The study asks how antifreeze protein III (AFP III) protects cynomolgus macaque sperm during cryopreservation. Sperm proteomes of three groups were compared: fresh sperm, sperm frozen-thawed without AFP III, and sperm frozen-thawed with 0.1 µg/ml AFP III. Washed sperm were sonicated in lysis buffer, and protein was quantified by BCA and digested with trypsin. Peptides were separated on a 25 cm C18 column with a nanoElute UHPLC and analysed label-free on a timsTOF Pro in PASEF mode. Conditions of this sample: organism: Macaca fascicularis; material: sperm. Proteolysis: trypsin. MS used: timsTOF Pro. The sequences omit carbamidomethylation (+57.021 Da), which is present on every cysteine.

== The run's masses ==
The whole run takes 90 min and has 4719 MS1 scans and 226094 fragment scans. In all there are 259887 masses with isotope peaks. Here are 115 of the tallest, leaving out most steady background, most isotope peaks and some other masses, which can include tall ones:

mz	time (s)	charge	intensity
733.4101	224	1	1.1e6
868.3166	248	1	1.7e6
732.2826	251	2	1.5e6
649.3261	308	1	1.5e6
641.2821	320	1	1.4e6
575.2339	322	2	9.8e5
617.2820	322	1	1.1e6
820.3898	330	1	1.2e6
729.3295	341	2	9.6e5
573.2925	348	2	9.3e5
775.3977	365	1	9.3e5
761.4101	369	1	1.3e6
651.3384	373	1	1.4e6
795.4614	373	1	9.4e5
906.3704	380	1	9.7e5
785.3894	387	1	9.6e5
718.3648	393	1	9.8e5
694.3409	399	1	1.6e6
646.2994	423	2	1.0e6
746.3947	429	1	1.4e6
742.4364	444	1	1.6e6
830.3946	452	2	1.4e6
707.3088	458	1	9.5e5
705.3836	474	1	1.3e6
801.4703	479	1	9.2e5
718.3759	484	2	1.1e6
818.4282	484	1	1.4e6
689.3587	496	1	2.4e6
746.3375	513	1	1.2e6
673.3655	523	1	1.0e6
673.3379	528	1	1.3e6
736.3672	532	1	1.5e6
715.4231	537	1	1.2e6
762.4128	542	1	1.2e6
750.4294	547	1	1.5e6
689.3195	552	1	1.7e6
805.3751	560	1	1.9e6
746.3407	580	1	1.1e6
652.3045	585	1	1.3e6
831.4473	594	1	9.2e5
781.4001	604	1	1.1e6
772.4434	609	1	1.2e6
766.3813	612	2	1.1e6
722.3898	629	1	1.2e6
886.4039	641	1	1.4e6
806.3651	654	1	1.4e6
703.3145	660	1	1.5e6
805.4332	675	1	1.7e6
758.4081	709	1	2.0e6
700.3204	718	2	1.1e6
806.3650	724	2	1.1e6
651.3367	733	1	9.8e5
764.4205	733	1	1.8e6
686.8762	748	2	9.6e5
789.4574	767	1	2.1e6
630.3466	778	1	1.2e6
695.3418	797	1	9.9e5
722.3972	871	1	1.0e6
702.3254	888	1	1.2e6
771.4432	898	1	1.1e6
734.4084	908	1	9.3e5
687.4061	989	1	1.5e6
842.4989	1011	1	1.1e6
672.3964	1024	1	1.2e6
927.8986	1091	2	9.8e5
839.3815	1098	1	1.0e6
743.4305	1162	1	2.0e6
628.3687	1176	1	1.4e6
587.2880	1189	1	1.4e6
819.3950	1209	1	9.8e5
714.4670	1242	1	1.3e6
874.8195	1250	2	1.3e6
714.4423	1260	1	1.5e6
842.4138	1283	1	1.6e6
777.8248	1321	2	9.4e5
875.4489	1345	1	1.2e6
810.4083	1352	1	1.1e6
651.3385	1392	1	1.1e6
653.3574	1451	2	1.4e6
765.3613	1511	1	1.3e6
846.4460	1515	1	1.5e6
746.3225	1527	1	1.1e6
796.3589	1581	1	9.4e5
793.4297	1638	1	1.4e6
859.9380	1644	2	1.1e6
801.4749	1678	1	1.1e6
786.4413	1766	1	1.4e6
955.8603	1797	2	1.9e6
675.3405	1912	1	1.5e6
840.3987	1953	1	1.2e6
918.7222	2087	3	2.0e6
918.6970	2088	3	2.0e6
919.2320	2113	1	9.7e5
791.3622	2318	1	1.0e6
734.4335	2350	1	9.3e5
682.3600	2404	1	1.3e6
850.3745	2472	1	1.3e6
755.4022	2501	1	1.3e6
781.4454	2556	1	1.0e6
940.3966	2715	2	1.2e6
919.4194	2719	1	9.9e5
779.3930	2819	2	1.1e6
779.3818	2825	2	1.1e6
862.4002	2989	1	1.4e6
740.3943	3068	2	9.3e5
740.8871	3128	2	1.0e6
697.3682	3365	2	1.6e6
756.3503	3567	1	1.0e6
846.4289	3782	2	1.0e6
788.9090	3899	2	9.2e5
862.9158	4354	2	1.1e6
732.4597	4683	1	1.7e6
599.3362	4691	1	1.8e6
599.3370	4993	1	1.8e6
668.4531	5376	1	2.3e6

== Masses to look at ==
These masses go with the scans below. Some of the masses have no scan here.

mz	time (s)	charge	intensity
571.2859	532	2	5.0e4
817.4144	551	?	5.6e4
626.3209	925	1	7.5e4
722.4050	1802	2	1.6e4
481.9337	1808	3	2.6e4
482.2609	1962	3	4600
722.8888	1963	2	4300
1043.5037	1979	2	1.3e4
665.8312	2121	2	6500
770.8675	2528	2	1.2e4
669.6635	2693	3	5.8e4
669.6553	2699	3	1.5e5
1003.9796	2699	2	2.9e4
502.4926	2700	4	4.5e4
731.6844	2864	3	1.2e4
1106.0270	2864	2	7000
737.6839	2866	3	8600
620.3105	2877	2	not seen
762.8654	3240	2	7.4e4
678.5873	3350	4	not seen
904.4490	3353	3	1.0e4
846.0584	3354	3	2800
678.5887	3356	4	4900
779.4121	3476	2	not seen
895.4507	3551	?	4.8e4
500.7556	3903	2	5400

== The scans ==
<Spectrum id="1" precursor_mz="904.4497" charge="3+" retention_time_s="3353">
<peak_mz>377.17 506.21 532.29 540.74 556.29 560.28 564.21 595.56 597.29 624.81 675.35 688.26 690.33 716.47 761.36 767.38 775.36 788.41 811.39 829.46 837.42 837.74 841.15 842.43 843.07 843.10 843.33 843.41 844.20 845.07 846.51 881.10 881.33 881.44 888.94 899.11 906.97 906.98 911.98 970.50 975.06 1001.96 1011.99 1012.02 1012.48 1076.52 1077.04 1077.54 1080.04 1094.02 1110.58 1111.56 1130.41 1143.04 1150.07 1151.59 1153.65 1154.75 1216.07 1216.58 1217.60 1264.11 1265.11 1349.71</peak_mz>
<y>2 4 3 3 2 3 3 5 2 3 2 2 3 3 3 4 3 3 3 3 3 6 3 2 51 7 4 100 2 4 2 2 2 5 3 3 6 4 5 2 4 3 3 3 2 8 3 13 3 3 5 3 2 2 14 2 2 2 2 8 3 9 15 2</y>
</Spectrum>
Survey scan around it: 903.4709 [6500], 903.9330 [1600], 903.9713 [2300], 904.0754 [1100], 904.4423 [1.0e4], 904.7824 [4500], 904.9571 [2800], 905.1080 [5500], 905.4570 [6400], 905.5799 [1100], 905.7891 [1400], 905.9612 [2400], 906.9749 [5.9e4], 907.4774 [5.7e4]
ID: ALPMFESNFVQVTHQGGPVFVNHR
Posterior probability: 0.90
Marked peaks: 843.41 y22³⁺ iso1 | 843.07 y22³⁺ | 1150.07 y20²⁺ | 1264.11 y22²⁺ | 1076.52 y19²⁺ | 1110.58 y10 | 560.28 b5 | 1011.99 b19-NH3²⁺ | 1012.02 y18²⁺ | 532.29 a5 | 1094.02 b20²⁺ | 788.41 y14²⁺

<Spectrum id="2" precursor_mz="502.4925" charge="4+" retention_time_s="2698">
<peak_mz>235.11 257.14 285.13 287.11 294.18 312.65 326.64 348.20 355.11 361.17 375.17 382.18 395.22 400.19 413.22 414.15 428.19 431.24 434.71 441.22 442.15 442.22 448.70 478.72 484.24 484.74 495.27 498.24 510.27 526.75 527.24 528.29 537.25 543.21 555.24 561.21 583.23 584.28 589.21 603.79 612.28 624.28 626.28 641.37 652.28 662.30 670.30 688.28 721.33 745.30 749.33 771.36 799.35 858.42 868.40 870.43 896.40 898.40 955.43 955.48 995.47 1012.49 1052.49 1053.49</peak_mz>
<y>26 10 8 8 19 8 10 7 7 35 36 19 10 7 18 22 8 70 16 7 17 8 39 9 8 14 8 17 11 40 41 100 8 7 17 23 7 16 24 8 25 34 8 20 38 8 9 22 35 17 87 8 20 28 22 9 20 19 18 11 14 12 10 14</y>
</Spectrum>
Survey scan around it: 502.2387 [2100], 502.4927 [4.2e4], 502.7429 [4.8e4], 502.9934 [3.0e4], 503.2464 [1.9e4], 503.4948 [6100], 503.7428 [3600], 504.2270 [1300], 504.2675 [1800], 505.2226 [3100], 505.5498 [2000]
ID: PPISCGHFVGPGCLPHFK
Posterior probability: 0.99
Marked peaks: 528.29 y4 | 749.33 b7 | 431.24 y3 | 527.24 b10²⁺ iso1 | 526.75 b10²⁺ | 448.70 b8²⁺ | 652.28 internal-PISCGH | 375.17 b7²⁺ | 721.33 a7 | 858.42 y7 | 612.28 b6 | 868.40 a8 | 896.40 b8 | 641.37 y5 | 294.18 y2 | 382.18 internal-PHF | 898.40 y16-NH3²⁺ | 955.43 y17²⁺ | 442.15 internal-SCGH | 498.24 b9²⁺ | 584.28 a6 | 995.47 b9 | 1053.49 b10 iso1 | 1012.49 y9 | 955.48 y8 | 510.27 y4-H2O | 257.14 internal-HF-CO | 1052.49 b10 | 395.22 b4 | 285.13 internal-HF | 495.27 internal-LPHF | 537.25 b5-H2O | 603.79 b12²⁺ | 662.30 internal-PGCLPH | 441.22 internal-GHFV | 355.11 internal-CGH | 348.20 internal-LPH

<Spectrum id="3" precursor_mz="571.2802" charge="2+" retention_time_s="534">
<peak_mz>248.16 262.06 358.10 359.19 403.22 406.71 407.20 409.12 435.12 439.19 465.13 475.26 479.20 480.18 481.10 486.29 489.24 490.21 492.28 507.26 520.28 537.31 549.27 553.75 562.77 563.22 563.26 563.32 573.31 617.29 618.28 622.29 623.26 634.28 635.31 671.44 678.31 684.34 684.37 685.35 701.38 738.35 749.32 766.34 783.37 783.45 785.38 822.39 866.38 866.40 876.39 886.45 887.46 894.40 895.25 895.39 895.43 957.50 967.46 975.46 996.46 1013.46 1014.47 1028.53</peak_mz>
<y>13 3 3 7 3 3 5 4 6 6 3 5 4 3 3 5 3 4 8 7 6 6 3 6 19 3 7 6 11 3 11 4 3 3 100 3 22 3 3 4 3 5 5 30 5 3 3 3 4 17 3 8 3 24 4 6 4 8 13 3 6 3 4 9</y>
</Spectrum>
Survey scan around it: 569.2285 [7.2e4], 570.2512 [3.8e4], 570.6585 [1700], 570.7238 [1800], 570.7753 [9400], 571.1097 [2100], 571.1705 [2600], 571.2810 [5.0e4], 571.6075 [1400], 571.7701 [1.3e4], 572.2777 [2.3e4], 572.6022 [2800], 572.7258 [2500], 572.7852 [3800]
ID: RYSLDMQTK
Posterior probability: 0.99
Marked peaks: 635.31 b5 | 766.34 b6 | 894.40 b7 | 562.77 precursor-NH3²⁺ | 866.40 a7 | 248.16 y2 | 967.46 y8-H2O | 618.28 b5-NH3 | 507.26 y4 | 359.19 y3-NH3 | 439.19 b7-NH3²⁺ | 520.28 b4 | 749.32 b6-NH3 | 738.35 a6 | 407.20 b3 | 622.29 y5 | 617.29 b5-H2O | 876.39 b7-H2O | 822.39 y7 | 489.24 y4-H2O

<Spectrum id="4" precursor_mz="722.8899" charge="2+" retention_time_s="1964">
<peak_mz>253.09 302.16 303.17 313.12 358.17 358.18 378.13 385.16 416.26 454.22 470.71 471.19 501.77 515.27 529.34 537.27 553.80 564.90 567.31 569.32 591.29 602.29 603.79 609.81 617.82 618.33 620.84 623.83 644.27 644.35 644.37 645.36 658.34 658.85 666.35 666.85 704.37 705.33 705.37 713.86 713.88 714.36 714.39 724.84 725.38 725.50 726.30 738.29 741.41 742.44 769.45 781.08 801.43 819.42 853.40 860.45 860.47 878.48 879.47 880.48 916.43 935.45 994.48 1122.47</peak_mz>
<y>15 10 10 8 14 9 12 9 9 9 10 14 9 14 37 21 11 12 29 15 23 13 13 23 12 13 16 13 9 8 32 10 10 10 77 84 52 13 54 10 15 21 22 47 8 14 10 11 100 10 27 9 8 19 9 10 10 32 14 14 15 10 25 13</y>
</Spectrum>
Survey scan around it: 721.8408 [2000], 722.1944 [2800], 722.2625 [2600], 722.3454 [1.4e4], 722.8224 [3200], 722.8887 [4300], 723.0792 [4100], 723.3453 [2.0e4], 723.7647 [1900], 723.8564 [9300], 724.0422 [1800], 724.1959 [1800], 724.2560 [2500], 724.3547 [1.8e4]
ID: LPQLDHPN[Deamidated]LIQR
Posterior probability: 0.99
Marked peaks: 741.41 y6 | 666.85 y11²⁺ iso1 | 666.35 y11²⁺ | 704.37 b6 | 529.34 y4 | 878.48 y7 | 644.37 y5 | 567.31 b5 | 591.29 internal-PQLDH | 714.39 precursor-NH3²⁺ | 713.88 precursor-H2O²⁺ | 916.43 b8 | 515.27 b9²⁺ | 617.82 y10²⁺ | 553.80 y9²⁺ | 303.17 y2 | 416.26 y3 | 801.43 b7

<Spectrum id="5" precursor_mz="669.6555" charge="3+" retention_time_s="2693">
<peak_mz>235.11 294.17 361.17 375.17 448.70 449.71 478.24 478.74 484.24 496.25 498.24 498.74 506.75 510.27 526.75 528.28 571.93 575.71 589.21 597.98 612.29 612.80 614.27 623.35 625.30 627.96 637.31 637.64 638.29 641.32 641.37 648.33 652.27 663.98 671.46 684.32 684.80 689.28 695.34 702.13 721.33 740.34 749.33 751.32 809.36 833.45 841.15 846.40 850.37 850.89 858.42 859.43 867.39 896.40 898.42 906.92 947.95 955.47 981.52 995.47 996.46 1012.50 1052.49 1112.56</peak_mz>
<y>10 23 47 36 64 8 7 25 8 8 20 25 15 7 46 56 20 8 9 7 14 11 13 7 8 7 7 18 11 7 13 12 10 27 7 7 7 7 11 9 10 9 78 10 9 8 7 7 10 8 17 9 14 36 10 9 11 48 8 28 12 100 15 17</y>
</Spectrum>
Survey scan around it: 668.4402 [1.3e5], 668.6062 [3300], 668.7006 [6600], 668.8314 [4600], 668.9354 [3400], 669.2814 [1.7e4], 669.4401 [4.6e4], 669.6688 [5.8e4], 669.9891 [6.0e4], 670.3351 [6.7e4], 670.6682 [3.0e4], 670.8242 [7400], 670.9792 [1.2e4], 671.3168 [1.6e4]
Same neutral mass as scan 2, at another charge and at about the same time. Recurring here: that scan's b10, b10²⁺, y2, y4, y5, y7, y8 and y9.
ID: PPISCGHFVGPGCLPHFK
Posterior probability: 0.99
Marked peaks: 1012.50 y9 | 749.33 b7 | 448.70 b8²⁺ | 528.28 y4 | 955.47 y8 | 526.75 b10²⁺ | 375.17 b7²⁺ | 896.40 b8 | 995.47 b9 | 663.98 precursor-NH3³⁺ | 498.74 b9²⁺ iso1 | 294.17 y2 | 498.24 b9²⁺ | 858.42 y7 | 506.75 y9²⁺ | 1052.49 b10 | 612.29 b6 | 641.37 y5 | 721.33 a7 | 235.11 internal-PH | 652.27 internal-PISCGH | 898.42 y16-NH3²⁺ | 740.34 b14²⁺ | 906.92 y16²⁺ | 478.24 y8²⁺ | 637.31 y17³⁺

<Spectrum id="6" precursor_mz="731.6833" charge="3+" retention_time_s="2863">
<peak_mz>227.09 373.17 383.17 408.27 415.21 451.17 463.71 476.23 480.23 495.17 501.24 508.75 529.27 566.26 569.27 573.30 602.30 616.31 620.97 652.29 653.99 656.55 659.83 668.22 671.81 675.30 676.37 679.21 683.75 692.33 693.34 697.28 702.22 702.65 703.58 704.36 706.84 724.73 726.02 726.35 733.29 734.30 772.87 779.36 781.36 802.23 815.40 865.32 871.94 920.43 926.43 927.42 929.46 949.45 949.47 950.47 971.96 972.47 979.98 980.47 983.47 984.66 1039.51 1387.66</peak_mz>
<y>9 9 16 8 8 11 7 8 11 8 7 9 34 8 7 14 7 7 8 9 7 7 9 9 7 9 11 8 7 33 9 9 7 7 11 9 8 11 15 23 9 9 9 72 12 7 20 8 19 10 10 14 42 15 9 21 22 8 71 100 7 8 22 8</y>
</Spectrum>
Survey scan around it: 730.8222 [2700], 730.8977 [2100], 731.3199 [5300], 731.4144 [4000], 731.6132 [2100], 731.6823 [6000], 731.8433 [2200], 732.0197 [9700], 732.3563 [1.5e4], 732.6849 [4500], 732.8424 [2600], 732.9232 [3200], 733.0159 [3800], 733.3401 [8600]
ID: AYTDLSRPYSLFSYNT[Dehydrated]QGK
Posterior probability: 0.85
Other possibilities: none of these, 0.15
Marked peaks: 980.47 y17²⁺ iso1 | 779.36 y7 | 979.98 y17²⁺ | 929.46 y16²⁺ | 529.27 y5 | 692.33 y6 | 726.35 precursor-NH3³⁺ iso1 | 1039.51 y9 | 815.40 y14²⁺ | 871.94 y15²⁺ | 726.02 precursor-NH3³⁺ | 451.17 b4 | 926.43 y8 | 920.43 y16-H2O²⁺ | 675.30 y6-NH3 | 463.71 y8²⁺

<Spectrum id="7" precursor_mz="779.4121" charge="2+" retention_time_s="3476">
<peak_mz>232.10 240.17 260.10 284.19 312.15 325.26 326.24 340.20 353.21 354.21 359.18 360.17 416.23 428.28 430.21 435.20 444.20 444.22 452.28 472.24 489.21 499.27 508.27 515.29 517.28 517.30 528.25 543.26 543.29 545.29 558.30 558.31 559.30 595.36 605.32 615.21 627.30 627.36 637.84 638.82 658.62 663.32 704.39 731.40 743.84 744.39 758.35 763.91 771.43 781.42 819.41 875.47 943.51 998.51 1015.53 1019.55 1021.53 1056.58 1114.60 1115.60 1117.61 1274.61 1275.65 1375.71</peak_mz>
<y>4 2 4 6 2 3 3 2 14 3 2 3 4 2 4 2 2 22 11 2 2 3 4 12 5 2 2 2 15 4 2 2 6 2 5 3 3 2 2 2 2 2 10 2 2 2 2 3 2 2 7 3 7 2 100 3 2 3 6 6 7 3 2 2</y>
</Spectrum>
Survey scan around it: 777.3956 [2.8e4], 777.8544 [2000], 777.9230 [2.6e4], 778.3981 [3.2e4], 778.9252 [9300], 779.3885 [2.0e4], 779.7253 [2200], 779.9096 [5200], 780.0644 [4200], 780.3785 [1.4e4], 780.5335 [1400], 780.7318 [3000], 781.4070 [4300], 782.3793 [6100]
ID: ALVCVPVDVTDTLR
Posterior probability: 0.90
Marked peaks: 1015.53 y9 | 444.22 b4 | 543.29 b5 | 704.39 y6 | 819.41 y7 | 1114.60 y10 | 1115.60 y10 iso1 | 284.19 b3 | 605.32 y5 | 508.27 y9²⁺ | 260.10 internal-VC | 416.23 a4 | 1274.61 y11 | 499.27 y9-H2O²⁺ | 627.30 internal-PVDVTD | 998.51 y9-NH3

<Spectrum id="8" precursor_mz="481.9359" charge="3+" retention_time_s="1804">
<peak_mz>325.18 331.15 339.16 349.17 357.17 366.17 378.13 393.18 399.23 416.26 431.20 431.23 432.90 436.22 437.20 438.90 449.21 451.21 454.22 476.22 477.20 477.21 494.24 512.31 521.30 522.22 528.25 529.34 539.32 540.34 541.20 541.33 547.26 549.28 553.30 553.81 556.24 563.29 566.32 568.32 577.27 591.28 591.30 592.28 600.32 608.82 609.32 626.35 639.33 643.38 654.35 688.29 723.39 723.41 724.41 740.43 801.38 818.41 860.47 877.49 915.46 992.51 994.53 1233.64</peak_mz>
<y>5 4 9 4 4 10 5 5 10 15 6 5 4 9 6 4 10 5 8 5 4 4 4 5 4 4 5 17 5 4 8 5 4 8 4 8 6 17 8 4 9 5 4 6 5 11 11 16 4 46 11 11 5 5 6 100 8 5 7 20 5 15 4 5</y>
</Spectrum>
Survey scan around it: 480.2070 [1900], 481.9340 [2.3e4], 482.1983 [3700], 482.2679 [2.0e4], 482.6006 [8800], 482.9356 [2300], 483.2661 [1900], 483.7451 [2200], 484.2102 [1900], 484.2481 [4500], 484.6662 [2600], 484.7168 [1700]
Relative to scan 4, this peptide measures about 0.98 Da lighter. Recurring here: that scan's y3 and y4. Shifted by that mass, divided by the ion's charge: scan 4's b8 to 915.46, y6 to 740.43, y7 to 877.49, y9²⁺ to 553.30.
ID: LPQLDHPNLIQR
Posterior probability: 0.99
Marked peaks: 740.43 y6 | 643.38 y5 | 877.49 y7 | 529.34 y4 | 626.35 y5-NH3 | 992.51 y8 | 416.26 y3 | 608.82 y10-NH3²⁺ | 366.17 internal-LDH | 399.23 y3-NH3 | 454.22 internal-PQLD | 566.32 internal-PNLIQ | 860.47 y7-NH3 | 723.41 y6-NH3 | 591.28 internal-PQLDH | 1233.64 y10 | 915.46 b8 | 325.18 internal-PNL | 512.31 y4-NH3 | 553.30 y9²⁺

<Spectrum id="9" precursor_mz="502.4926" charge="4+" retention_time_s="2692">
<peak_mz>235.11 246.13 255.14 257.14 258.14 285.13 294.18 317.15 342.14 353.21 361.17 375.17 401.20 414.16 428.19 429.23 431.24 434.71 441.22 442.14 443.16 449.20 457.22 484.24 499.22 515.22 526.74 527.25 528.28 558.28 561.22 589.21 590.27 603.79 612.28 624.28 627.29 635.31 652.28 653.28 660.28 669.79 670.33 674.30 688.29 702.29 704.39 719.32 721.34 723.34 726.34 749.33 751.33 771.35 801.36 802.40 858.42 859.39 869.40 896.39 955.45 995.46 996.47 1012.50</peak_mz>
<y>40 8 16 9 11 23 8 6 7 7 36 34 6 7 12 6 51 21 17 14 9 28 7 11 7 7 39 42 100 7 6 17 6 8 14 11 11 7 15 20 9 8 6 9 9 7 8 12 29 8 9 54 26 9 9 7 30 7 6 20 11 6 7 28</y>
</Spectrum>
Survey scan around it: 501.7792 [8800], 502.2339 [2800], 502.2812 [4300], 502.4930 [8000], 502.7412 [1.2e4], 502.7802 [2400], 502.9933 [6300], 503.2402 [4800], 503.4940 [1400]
The same precursor as scan 2 and at about the same time. Recurring here: scan 2's b10²⁺, b12²⁺, y2, y3, y4, y7, y9 and y17²⁺.
ID: PPISCGHFVGPGCLPHFK
Posterior probability: 0.99
Marked peaks: 528.28 y4 | 749.33 b7 | 431.24 y3 | 527.25 b10²⁺ iso1 | 526.74 b10²⁺ | 375.17 b7²⁺ | 858.42 y7 | 721.34 a7 | 1012.50 y9 | 896.39 b8 | 441.22 internal-GHFV | 652.28 internal-PISCGH | 612.28 b6 | 428.19 internal-PGCL | 955.45 y17²⁺ | 294.18 y2 | 603.79 b12²⁺ | 515.22 internal-PISCG | 996.47 b9 iso1 | 401.20 y6²⁺ | 995.46 b9

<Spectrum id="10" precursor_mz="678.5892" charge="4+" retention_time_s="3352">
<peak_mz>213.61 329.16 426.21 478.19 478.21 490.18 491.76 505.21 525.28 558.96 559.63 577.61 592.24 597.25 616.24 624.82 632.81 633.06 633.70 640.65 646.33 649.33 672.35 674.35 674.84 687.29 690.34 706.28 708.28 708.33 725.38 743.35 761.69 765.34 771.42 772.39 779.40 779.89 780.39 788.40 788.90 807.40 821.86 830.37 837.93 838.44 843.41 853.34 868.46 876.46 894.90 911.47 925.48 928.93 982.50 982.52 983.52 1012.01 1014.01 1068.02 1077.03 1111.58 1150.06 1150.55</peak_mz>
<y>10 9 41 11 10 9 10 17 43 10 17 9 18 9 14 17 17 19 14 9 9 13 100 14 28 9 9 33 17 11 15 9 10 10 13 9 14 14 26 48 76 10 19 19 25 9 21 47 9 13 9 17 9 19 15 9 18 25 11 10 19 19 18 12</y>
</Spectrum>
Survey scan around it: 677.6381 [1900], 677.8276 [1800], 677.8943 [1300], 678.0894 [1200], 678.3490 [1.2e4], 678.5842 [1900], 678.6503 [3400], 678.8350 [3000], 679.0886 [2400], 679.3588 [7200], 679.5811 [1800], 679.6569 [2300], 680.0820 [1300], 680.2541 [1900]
The same neutral mass as scan 1, in a different charge state and at about the same time. Recurring here: scan 1's y14²⁺, y18²⁺ and y20²⁺.
ID: ALPMFESNFVQVTHQGGPVFVNHR
Posterior probability: 0.90
Marked peaks: 672.35 y5 | 788.90 y14²⁺ iso1 | 788.40 y14²⁺ | 525.28 y4 | 426.21 y3 | 706.28 internal-PMFESN | 674.84 y12²⁺ | 780.39 y14-NH3²⁺ iso1 | 1012.01 y18²⁺ | 837.93 y15²⁺ | 592.24 internal-PMFES | 1150.06 y20²⁺ | 505.21 internal-PMFE | 911.47 y16²⁺ | 779.89 y14-NH3²⁺ | 779.40 y14-H2O²⁺ | 771.42 y6 | 478.19 internal-FESN | 491.76 y9²⁺ | 213.61 y3²⁺ | 558.96 y15³⁺ | 1068.02 y19-NH3²⁺ | 982.52 y9 | 925.48 y8 | 868.46 y7

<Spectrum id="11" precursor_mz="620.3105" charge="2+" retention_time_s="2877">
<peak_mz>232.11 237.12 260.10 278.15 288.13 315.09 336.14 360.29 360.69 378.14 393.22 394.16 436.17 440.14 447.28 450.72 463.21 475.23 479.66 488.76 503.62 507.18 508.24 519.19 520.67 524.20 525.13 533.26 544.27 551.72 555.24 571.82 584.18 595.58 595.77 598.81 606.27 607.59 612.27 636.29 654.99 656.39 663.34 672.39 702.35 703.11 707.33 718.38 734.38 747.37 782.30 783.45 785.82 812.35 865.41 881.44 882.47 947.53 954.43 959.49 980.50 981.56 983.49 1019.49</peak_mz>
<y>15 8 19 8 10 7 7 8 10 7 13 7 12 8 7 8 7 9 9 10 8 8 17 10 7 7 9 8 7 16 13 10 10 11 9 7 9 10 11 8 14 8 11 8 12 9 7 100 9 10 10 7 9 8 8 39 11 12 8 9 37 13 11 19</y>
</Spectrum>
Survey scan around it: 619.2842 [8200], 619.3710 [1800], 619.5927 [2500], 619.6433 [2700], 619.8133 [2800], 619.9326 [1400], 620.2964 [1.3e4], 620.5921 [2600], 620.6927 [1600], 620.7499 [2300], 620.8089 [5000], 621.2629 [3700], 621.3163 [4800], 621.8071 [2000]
ID: CVVYPLDFAR
Posterior probability: 0.99
Marked peaks: 718.38 y6 | 881.44 y7 | 980.50 y8 | 260.10 b2 | 508.24 y4 | 232.11 a2 | 393.22 y3 | 544.27 internal-PLDFA

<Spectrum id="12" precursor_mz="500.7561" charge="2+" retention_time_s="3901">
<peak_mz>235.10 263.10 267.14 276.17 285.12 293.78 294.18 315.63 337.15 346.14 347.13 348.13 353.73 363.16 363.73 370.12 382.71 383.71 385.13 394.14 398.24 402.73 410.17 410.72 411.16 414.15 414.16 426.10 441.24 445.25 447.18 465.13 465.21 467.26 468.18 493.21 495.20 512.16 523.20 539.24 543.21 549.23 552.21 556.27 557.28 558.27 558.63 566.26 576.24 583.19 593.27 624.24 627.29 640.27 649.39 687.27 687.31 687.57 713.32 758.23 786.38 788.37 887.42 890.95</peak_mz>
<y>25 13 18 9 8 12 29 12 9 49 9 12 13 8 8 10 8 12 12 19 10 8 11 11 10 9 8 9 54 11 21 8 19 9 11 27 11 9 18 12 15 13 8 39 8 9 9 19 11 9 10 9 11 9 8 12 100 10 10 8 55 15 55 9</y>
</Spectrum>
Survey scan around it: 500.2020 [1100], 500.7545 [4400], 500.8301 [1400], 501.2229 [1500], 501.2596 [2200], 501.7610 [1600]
ID: ITVMDFFK
Posterior probability: 0.99
Marked peaks: 687.31 y5 | 887.42 y7 | 786.38 y6 | 441.24 y3 | 346.14 internal-VMD | 556.27 y4 | 294.18 y2 | 493.21 internal-VMDF | 394.14 internal-MDF | 539.24 y4-NH3 | 445.25 b4 | 410.17 internal-DFF | 276.17 y2-H2O

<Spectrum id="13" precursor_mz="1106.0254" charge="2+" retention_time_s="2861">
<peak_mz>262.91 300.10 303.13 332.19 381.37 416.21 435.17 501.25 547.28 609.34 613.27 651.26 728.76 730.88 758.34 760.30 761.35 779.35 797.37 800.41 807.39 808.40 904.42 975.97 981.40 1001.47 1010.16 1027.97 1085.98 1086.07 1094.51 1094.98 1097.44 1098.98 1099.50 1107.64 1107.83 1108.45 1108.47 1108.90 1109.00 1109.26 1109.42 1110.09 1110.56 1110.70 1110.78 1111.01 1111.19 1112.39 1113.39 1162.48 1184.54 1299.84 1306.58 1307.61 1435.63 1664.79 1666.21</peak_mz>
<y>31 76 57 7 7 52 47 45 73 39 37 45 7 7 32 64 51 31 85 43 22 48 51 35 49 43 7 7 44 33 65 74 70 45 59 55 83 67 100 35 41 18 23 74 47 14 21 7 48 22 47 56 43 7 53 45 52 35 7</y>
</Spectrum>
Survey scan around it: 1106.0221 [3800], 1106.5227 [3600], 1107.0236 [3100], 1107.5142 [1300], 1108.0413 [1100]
ID: AYTDLSRPYSLFSYNTQGK
Posterior probability: 0.90
Marked peaks: 797.37 y7 | 547.28 y5 | 416.21 y4-NH3 | 1307.61 y11 | 1664.79 b14 | 779.35 y7-H2O | 807.39 b7 | 332.19 y3

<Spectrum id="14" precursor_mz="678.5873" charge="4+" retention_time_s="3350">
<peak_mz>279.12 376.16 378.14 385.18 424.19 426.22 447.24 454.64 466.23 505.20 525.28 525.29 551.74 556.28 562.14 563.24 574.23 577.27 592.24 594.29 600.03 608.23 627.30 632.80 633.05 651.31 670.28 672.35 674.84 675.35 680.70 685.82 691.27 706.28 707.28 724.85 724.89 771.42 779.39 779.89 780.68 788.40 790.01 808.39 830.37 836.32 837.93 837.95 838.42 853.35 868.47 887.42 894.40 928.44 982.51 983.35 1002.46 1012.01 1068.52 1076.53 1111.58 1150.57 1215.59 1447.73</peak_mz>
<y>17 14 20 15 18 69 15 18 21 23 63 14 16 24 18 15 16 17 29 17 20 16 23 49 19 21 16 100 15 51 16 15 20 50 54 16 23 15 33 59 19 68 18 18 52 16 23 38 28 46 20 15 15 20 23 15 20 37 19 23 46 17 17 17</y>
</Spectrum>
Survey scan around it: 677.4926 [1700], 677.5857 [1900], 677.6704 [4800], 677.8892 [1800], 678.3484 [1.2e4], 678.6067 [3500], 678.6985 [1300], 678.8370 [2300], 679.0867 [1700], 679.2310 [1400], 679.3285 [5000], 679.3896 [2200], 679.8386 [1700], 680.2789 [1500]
The same neutral mass as scan 1, in a different charge state and at about the same time. Recurring here: that scan's y14²⁺, y18²⁺ and y19²⁺.
ID: ALPMFESNFVQVTHQGGPVFVNHR
Posterior probability: 0.99
Marked peaks: 672.35 y5 | 426.22 y3 | 788.40 y14²⁺ | 779.89 y14-NH3²⁺ | 706.28 internal-PMFESN | 837.95 y15²⁺ | 1012.01 y18²⁺ | 779.39 y14-H2O²⁺ | 592.24 internal-PMFES | 982.51 y9 | 1076.53 y19²⁺ | 868.47 y7 | 424.19 internal-THQG | 1215.59 y21²⁺ | 1447.73 y13 | 771.42 y6 | 674.84 y12²⁺ | 376.16 internal-PMF | 525.29 y4

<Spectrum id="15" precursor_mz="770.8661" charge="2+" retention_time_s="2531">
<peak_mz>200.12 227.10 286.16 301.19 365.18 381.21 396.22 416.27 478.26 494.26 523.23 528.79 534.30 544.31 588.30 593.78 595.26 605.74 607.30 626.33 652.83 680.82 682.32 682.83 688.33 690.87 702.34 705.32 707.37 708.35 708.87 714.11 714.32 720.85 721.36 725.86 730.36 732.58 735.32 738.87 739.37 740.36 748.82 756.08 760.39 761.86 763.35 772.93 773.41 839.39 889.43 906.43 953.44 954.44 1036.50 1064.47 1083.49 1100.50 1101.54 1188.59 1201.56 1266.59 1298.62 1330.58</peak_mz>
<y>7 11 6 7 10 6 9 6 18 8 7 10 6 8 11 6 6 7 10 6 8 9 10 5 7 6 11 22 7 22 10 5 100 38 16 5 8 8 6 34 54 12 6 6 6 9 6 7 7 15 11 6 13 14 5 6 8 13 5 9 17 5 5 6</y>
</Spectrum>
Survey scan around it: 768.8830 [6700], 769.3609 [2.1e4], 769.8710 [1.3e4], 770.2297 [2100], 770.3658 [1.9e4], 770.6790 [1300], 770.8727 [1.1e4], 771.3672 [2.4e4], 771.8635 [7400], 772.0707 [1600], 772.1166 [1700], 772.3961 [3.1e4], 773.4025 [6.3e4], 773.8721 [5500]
ID: IPETFNMTEIM[Oxidation]AK
Posterior probability: 0.99
Marked peaks: 714.32 y12²⁺ | 739.37 precursor-CH4SO²⁺ iso1 | 738.87 precursor-CH4SO²⁺ | 705.32 y12-H2O²⁺ | 708.35 y6 | 478.26 y4 | 1201.56 y10 | 839.39 y7 | 954.44 y8 iso1 | 1100.50 y9 | 953.44 y8 | 702.34 b6 | 588.30 b5 | 889.43 y8-CH4SO | 682.32 y12-CH4SO²⁺ | 607.30 y5 | 365.18 y3 | 761.86 precursor-H2O²⁺ | 1083.49 y9-NH3 | 301.19 y3-CH4SO | 1330.58 y11 | 1036.50 y9-CH4SO | 1266.59 y11-CH4SO

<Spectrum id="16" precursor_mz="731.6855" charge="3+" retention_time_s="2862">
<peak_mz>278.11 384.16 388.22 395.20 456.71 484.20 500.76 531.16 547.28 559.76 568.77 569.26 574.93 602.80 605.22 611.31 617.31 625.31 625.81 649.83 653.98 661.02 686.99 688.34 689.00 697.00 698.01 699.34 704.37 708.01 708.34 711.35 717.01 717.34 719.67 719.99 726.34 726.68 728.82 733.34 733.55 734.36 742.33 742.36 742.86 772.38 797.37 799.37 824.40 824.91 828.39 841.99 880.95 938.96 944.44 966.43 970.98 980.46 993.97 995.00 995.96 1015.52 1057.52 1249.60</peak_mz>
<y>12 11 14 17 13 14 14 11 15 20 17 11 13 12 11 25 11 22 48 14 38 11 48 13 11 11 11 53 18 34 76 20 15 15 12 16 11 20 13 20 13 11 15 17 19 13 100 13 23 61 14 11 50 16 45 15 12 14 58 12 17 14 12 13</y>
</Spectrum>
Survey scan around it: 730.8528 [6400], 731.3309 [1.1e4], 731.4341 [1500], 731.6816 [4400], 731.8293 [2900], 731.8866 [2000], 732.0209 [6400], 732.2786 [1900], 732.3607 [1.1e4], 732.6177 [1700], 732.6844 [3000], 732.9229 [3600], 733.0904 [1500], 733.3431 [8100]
ID: AYT[Dehydrated]DLSRPYSLFSYNTQGK
Posterior probability: 0.25
Other possibilities: AYTD[Dehydrated]LSRPYSLFSYNTQGK, 0.15; none of these, 0.60
The site of the modification is ambiguous.
Marked peaks (first sequence): 797.37 y7 | 708.34 y18³⁺ iso1 | 880.95 y15²⁺ | 944.44 y8 | 708.01 y18³⁺ | 824.40 y14²⁺ | 625.31 b11²⁺ | 733.34 b13-H2O²⁺ | 559.76 b10-H2O²⁺ | 742.36 b13²⁺ | 395.20 b7²⁺ | 568.77 b10²⁺ | 547.28 y5 | 1249.60 b11 | 772.38 y13-NH3²⁺ | 970.98 y17-H2O²⁺ | 1057.52 y9

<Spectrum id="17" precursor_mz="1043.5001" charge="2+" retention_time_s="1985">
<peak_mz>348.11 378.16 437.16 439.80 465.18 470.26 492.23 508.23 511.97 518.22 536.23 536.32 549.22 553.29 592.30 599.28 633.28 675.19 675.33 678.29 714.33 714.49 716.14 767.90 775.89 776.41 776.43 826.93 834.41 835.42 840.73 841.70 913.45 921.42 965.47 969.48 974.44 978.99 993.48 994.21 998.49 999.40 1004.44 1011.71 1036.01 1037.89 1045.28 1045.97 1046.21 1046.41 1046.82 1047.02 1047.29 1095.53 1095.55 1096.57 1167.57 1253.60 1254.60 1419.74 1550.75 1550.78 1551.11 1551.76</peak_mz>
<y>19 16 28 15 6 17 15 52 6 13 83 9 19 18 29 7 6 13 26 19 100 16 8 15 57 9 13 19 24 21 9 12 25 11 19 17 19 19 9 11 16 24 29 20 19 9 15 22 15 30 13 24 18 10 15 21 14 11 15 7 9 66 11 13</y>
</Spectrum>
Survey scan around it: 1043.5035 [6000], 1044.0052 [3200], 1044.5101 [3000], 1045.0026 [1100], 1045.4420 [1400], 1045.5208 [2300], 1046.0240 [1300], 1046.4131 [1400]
ID: ASDYVPSLSAPQRPPGTTQN
Posterior probability: 0.90
Marked peaks: 714.33 y7 | 536.23 b5 | 1550.78 y15 | 775.89 y15²⁺ | 508.23 a5 | 437.16 b4 | 675.33 y13-NH3²⁺ | 913.45 b18²⁺ | 553.29 internal-PSLSAP | 998.49 y9 | 1095.55 y10 | 1254.60 y12 iso1 | 518.22 b5-H2O | 1253.60 y12 | 599.28 y6-H2O | 633.28 b6

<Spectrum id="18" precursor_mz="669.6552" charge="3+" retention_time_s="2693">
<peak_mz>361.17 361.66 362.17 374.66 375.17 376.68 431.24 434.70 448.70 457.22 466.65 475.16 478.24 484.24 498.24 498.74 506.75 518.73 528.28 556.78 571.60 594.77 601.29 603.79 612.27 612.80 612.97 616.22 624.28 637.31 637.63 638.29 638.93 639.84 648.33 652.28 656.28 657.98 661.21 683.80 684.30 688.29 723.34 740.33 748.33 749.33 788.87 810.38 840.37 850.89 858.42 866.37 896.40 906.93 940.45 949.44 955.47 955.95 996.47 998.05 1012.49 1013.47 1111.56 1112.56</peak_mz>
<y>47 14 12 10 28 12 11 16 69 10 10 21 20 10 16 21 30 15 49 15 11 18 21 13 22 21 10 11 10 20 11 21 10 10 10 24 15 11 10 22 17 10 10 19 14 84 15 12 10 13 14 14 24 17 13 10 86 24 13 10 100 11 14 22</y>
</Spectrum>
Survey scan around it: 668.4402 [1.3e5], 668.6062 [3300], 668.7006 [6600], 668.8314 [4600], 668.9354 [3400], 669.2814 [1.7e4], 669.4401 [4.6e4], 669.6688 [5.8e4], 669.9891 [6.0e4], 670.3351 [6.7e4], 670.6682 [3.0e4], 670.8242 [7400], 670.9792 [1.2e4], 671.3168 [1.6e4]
The same precursor as scan 5 and at about the same time. Recurring here: that scan's y4, y7, y8, y8²⁺, y9, y9²⁺, y16²⁺ and y17³⁺.
ID: PPISCGHFVGPGCLPHFK
Posterior probability: 0.99
Marked peaks: 1012.49 y9 | 955.47 y8 | 749.33 b7 | 448.70 b8²⁺ | 528.28 y4 | 506.75 y9²⁺ | 375.17 b7²⁺ | 652.28 internal-PISCGH | 896.40 b8 | 683.80 b13²⁺ | 612.27 b6 | 637.31 y17³⁺ | 478.24 y8²⁺ | 740.33 b14²⁺ | 594.77 b12-H2O²⁺ | 906.93 y16²⁺ | 498.24 b9²⁺ | 788.87 b15²⁺ | 1111.56 y10 | 858.42 y7 | 603.79 b12²⁺ | 431.24 y3

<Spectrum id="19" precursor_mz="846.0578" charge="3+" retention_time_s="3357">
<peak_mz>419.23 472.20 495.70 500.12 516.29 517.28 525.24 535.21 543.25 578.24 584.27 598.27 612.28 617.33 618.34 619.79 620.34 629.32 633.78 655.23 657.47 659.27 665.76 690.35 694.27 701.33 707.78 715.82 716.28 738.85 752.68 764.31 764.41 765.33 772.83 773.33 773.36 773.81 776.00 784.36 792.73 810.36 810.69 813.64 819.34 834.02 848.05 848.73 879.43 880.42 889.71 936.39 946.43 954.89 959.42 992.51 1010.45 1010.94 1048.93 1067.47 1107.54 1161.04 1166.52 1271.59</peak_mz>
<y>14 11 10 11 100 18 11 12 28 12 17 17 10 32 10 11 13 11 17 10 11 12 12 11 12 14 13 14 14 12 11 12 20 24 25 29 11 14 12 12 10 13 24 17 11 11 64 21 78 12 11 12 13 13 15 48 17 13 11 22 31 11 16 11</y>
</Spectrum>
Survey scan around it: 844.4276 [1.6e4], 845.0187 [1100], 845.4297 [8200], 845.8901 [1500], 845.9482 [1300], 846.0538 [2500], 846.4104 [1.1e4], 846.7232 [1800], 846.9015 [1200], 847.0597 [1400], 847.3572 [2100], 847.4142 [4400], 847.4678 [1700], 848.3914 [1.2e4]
ID: ITYHPDGPEGQAYDIDFTPPFR
Posterior probability: 0.99
Marked peaks: 516.29 y4 | 879.43 y7 | 992.51 y8 | 617.33 y5 | 1107.54 y9 | 773.33 b14²⁺ iso1 | 772.83 b14²⁺ | 1067.47 b10 | 764.41 y6 | 598.27 b11²⁺ | 633.78 b12²⁺ | 1010.45 b9 | 419.23 y3 | 1010.94 b18²⁺ | 764.31 b14-NH3²⁺ | 784.36 b7 | 525.24 b10-H2O²⁺

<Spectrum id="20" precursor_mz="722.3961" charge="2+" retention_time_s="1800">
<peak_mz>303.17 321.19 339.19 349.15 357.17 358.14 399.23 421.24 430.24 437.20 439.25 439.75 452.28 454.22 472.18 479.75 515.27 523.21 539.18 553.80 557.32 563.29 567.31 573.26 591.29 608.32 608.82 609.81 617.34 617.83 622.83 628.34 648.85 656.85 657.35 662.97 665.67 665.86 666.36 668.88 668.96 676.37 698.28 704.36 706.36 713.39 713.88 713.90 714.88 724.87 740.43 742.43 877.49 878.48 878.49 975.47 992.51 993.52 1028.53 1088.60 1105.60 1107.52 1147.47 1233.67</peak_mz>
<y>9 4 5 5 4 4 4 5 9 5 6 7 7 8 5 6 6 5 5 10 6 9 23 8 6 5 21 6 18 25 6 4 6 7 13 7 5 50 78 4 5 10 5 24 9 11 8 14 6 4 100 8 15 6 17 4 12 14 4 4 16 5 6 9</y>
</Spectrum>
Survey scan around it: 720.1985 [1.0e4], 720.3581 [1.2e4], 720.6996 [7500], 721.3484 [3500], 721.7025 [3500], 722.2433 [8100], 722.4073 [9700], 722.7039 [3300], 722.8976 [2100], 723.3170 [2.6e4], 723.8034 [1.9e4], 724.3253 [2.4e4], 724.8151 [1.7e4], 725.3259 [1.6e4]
The same neutral mass as scan 8, in a different charge state and at about the same time. Shared peaks include that scan's y6, y7 and y8.
ID: LPQLDHPNLIQR
Posterior probability: 0.99
Marked peaks: 740.43 y6 | 666.36 y11²⁺ iso1 | 665.86 y11²⁺ | 704.36 b6 | 567.31 b5 | 608.82 y10-NH3²⁺ | 617.34 y10²⁺ | 878.49 y7 iso1 | 1105.60 y9 | 877.49 y7 | 713.90 precursor-NH3²⁺ | 993.52 y8 iso1 | 657.35 y11-NH3²⁺ | 992.51 y8 | 713.39 precursor-H2O²⁺ | 676.37 a6 | 1233.67 y10 | 303.17 y2 | 454.22 internal-PQLD | 656.85 y11-H2O²⁺ | 452.28 b4 | 439.75 y7²⁺ iso1 | 591.29 internal-PQLDH | 439.25 y7²⁺ | 608.32 y10-H2O²⁺ | 339.19 b3 | 357.17 internal-QLD | 399.23 y3-NH3 | 975.47 y8-NH3 | 1028.53 b9 | 321.19 b3-H2O

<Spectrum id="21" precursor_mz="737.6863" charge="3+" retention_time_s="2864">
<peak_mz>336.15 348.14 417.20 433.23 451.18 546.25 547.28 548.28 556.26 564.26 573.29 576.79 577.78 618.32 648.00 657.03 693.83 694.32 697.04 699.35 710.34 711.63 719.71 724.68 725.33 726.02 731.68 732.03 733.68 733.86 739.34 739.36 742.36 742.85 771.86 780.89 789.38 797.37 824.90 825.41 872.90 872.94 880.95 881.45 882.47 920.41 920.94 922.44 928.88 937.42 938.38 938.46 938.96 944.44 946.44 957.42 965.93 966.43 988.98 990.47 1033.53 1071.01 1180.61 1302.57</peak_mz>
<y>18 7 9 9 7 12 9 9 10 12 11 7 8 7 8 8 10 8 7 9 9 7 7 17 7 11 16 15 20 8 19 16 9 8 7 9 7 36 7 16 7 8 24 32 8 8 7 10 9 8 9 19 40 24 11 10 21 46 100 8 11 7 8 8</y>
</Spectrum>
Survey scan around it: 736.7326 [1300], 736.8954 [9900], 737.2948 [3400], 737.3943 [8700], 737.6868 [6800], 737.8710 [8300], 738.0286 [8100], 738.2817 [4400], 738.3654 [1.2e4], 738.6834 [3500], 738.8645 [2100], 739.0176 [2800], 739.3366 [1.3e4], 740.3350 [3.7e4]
Relative to scan 6, the neutral mass is about 18.01 Da heavier. Recurring here: that scan's b4. Moved by the same mass, divided by the ion's charge: that scan's y5 to 547.28, y6 to 710.34, y7 to 797.37, y8 to 944.44, y15²⁺ to 880.95.
ID: AYTDLSRPYSLFSYNTQGK
Posterior probability: 0.99
Marked peaks: 988.98 y17²⁺ | 938.96 y16²⁺ iso1 | 797.37 y7 | 881.45 y15²⁺ iso1 | 880.95 y15²⁺ | 944.44 y8 | 938.46 y16²⁺ | 336.15 b3 | 731.68 precursor-H2O³⁺ | 732.03 precursor-NH3³⁺ | 546.25 b5-H2O | 564.26 b5 | 693.83 y12-H2O²⁺ | 433.23 y4 | 742.36 b13-H2O²⁺ | 547.28 y5 | 699.35 b12-NH3²⁺ | 710.34 y6 | 780.89 y13²⁺ | 694.32 y12-NH3²⁺ | 577.78 b10²⁺ | 742.85 b13-NH3²⁺ | 451.18 b4 | 789.38 b7-H2O

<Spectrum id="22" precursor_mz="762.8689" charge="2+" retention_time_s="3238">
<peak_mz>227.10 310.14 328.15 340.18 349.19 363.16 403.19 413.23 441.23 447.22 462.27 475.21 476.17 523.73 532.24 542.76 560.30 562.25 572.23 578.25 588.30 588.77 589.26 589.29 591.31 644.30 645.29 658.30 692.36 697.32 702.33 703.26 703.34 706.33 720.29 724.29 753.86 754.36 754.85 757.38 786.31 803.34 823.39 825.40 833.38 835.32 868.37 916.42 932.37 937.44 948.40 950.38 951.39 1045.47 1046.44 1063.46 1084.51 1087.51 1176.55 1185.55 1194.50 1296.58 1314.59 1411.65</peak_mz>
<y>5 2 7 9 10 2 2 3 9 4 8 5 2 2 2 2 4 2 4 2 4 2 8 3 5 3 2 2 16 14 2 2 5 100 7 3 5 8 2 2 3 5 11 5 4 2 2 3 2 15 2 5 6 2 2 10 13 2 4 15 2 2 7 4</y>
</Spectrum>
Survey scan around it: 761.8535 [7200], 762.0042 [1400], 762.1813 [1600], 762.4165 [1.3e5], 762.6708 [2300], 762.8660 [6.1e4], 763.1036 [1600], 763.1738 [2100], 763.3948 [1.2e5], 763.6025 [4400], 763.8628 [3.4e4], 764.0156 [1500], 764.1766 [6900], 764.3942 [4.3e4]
Relative to scan 15, the neutral mass is about 15.99 Da lighter. The peaks in common include that scan's b5 and b6. Moved by the same mass: that scan's y3 to 349.19, y4 to 462.27, y5 to 591.31, y6 to 692.36, y7 to 823.39.
ID: IPETFNMTEIMAK
Posterior probability: 0.99
Marked peaks: 706.33 y12²⁺ | 692.36 y6 | 1185.55 y10 | 937.44 y8 | 697.32 y12-H2O²⁺ | 1084.51 y9 | 823.39 y7 | 349.19 y3 | 1063.46 b9 | 441.23 b4 | 340.18 b3 | 754.36 precursor-NH3²⁺ | 589.26 internal-PETFN | 462.27 y4 | 1314.59 y11 | 720.29 internal-PETFNM | 328.15 internal-PET | 475.21 internal-PETF | 753.86 precursor-H2O²⁺ | 227.10 internal-PE | 591.31 y5 | 833.38 b7 | 560.30 a5 | 588.30 b5 | 1411.65 y12 | 1176.55 b10 | 916.42 b8-H2O | 413.23 a4 | 363.16 internal-TFN | 702.33 b6 | 310.14 internal-PET-H2O | 542.76 y9²⁺ | 1296.58 y11-H2O | 403.19 y7-H2O²⁺ | 1046.44 b9-NH3

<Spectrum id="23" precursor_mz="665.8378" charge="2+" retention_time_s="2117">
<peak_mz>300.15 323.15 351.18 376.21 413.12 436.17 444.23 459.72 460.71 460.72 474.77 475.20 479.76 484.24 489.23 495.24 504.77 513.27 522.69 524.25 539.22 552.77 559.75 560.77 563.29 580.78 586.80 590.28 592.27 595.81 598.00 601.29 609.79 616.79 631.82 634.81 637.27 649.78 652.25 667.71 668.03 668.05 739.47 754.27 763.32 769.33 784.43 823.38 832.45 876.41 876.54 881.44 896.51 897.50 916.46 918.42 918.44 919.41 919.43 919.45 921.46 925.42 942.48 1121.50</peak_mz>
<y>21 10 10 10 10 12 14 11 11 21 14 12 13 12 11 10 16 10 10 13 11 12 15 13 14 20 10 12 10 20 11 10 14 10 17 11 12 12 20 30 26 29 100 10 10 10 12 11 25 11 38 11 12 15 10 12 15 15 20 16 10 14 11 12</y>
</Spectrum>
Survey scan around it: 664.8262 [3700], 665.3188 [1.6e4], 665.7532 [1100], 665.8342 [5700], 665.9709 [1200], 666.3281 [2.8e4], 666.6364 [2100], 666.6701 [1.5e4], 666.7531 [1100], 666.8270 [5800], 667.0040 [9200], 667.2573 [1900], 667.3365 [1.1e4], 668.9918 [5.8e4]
ID: ADLLPSGACITGR
Posterior probability: 0.35
Other possibilities: none of these, 0.65
Marked peaks: 300.15 b3 | 918.44 y9 | 459.72 y9²⁺

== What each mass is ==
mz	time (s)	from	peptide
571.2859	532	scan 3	RYSLDMQTK
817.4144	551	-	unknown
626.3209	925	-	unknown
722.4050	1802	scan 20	LPQLDHPNLIQR
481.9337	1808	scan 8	LPQLDHPNLIQR
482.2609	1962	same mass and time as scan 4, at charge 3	LPQLDHPN[Deamidated]LIQR
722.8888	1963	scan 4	LPQLDHPN[Deamidated]LIQR
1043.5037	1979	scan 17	ASDYVPSLSAPQRPPGTTQN
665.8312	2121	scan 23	ADLLPSGACITGR (only a guess)
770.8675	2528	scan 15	IPETFNMTEIM[Oxidation]AK
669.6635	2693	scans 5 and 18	PPISCGHFVGPGCLPHFK
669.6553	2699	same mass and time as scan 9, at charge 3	PPISCGHFVGPGCLPHFK
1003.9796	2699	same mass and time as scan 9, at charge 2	PPISCGHFVGPGCLPHFK
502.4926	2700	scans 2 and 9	PPISCGHFVGPGCLPHFK
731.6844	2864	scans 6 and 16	AYTDLSRPYSLFSYNT[Dehydrated]QGK
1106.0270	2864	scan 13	AYTDLSRPYSLFSYNTQGK
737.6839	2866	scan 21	AYTDLSRPYSLFSYNTQGK
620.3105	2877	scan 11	CVVYPLDFAR
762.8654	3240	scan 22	IPETFNMTEIMAK
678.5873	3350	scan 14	ALPMFESNFVQVTHQGGPVFVNHR
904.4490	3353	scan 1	ALPMFESNFVQVTHQGGPVFVNHR
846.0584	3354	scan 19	ITYHPDGPEGQAYDIDFTPPFR
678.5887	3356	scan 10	ALPMFESNFVQVTHQGGPVFVNHR
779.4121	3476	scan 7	ALVCVPVDVTDTLR
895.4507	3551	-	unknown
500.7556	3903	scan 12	ITVMDFFK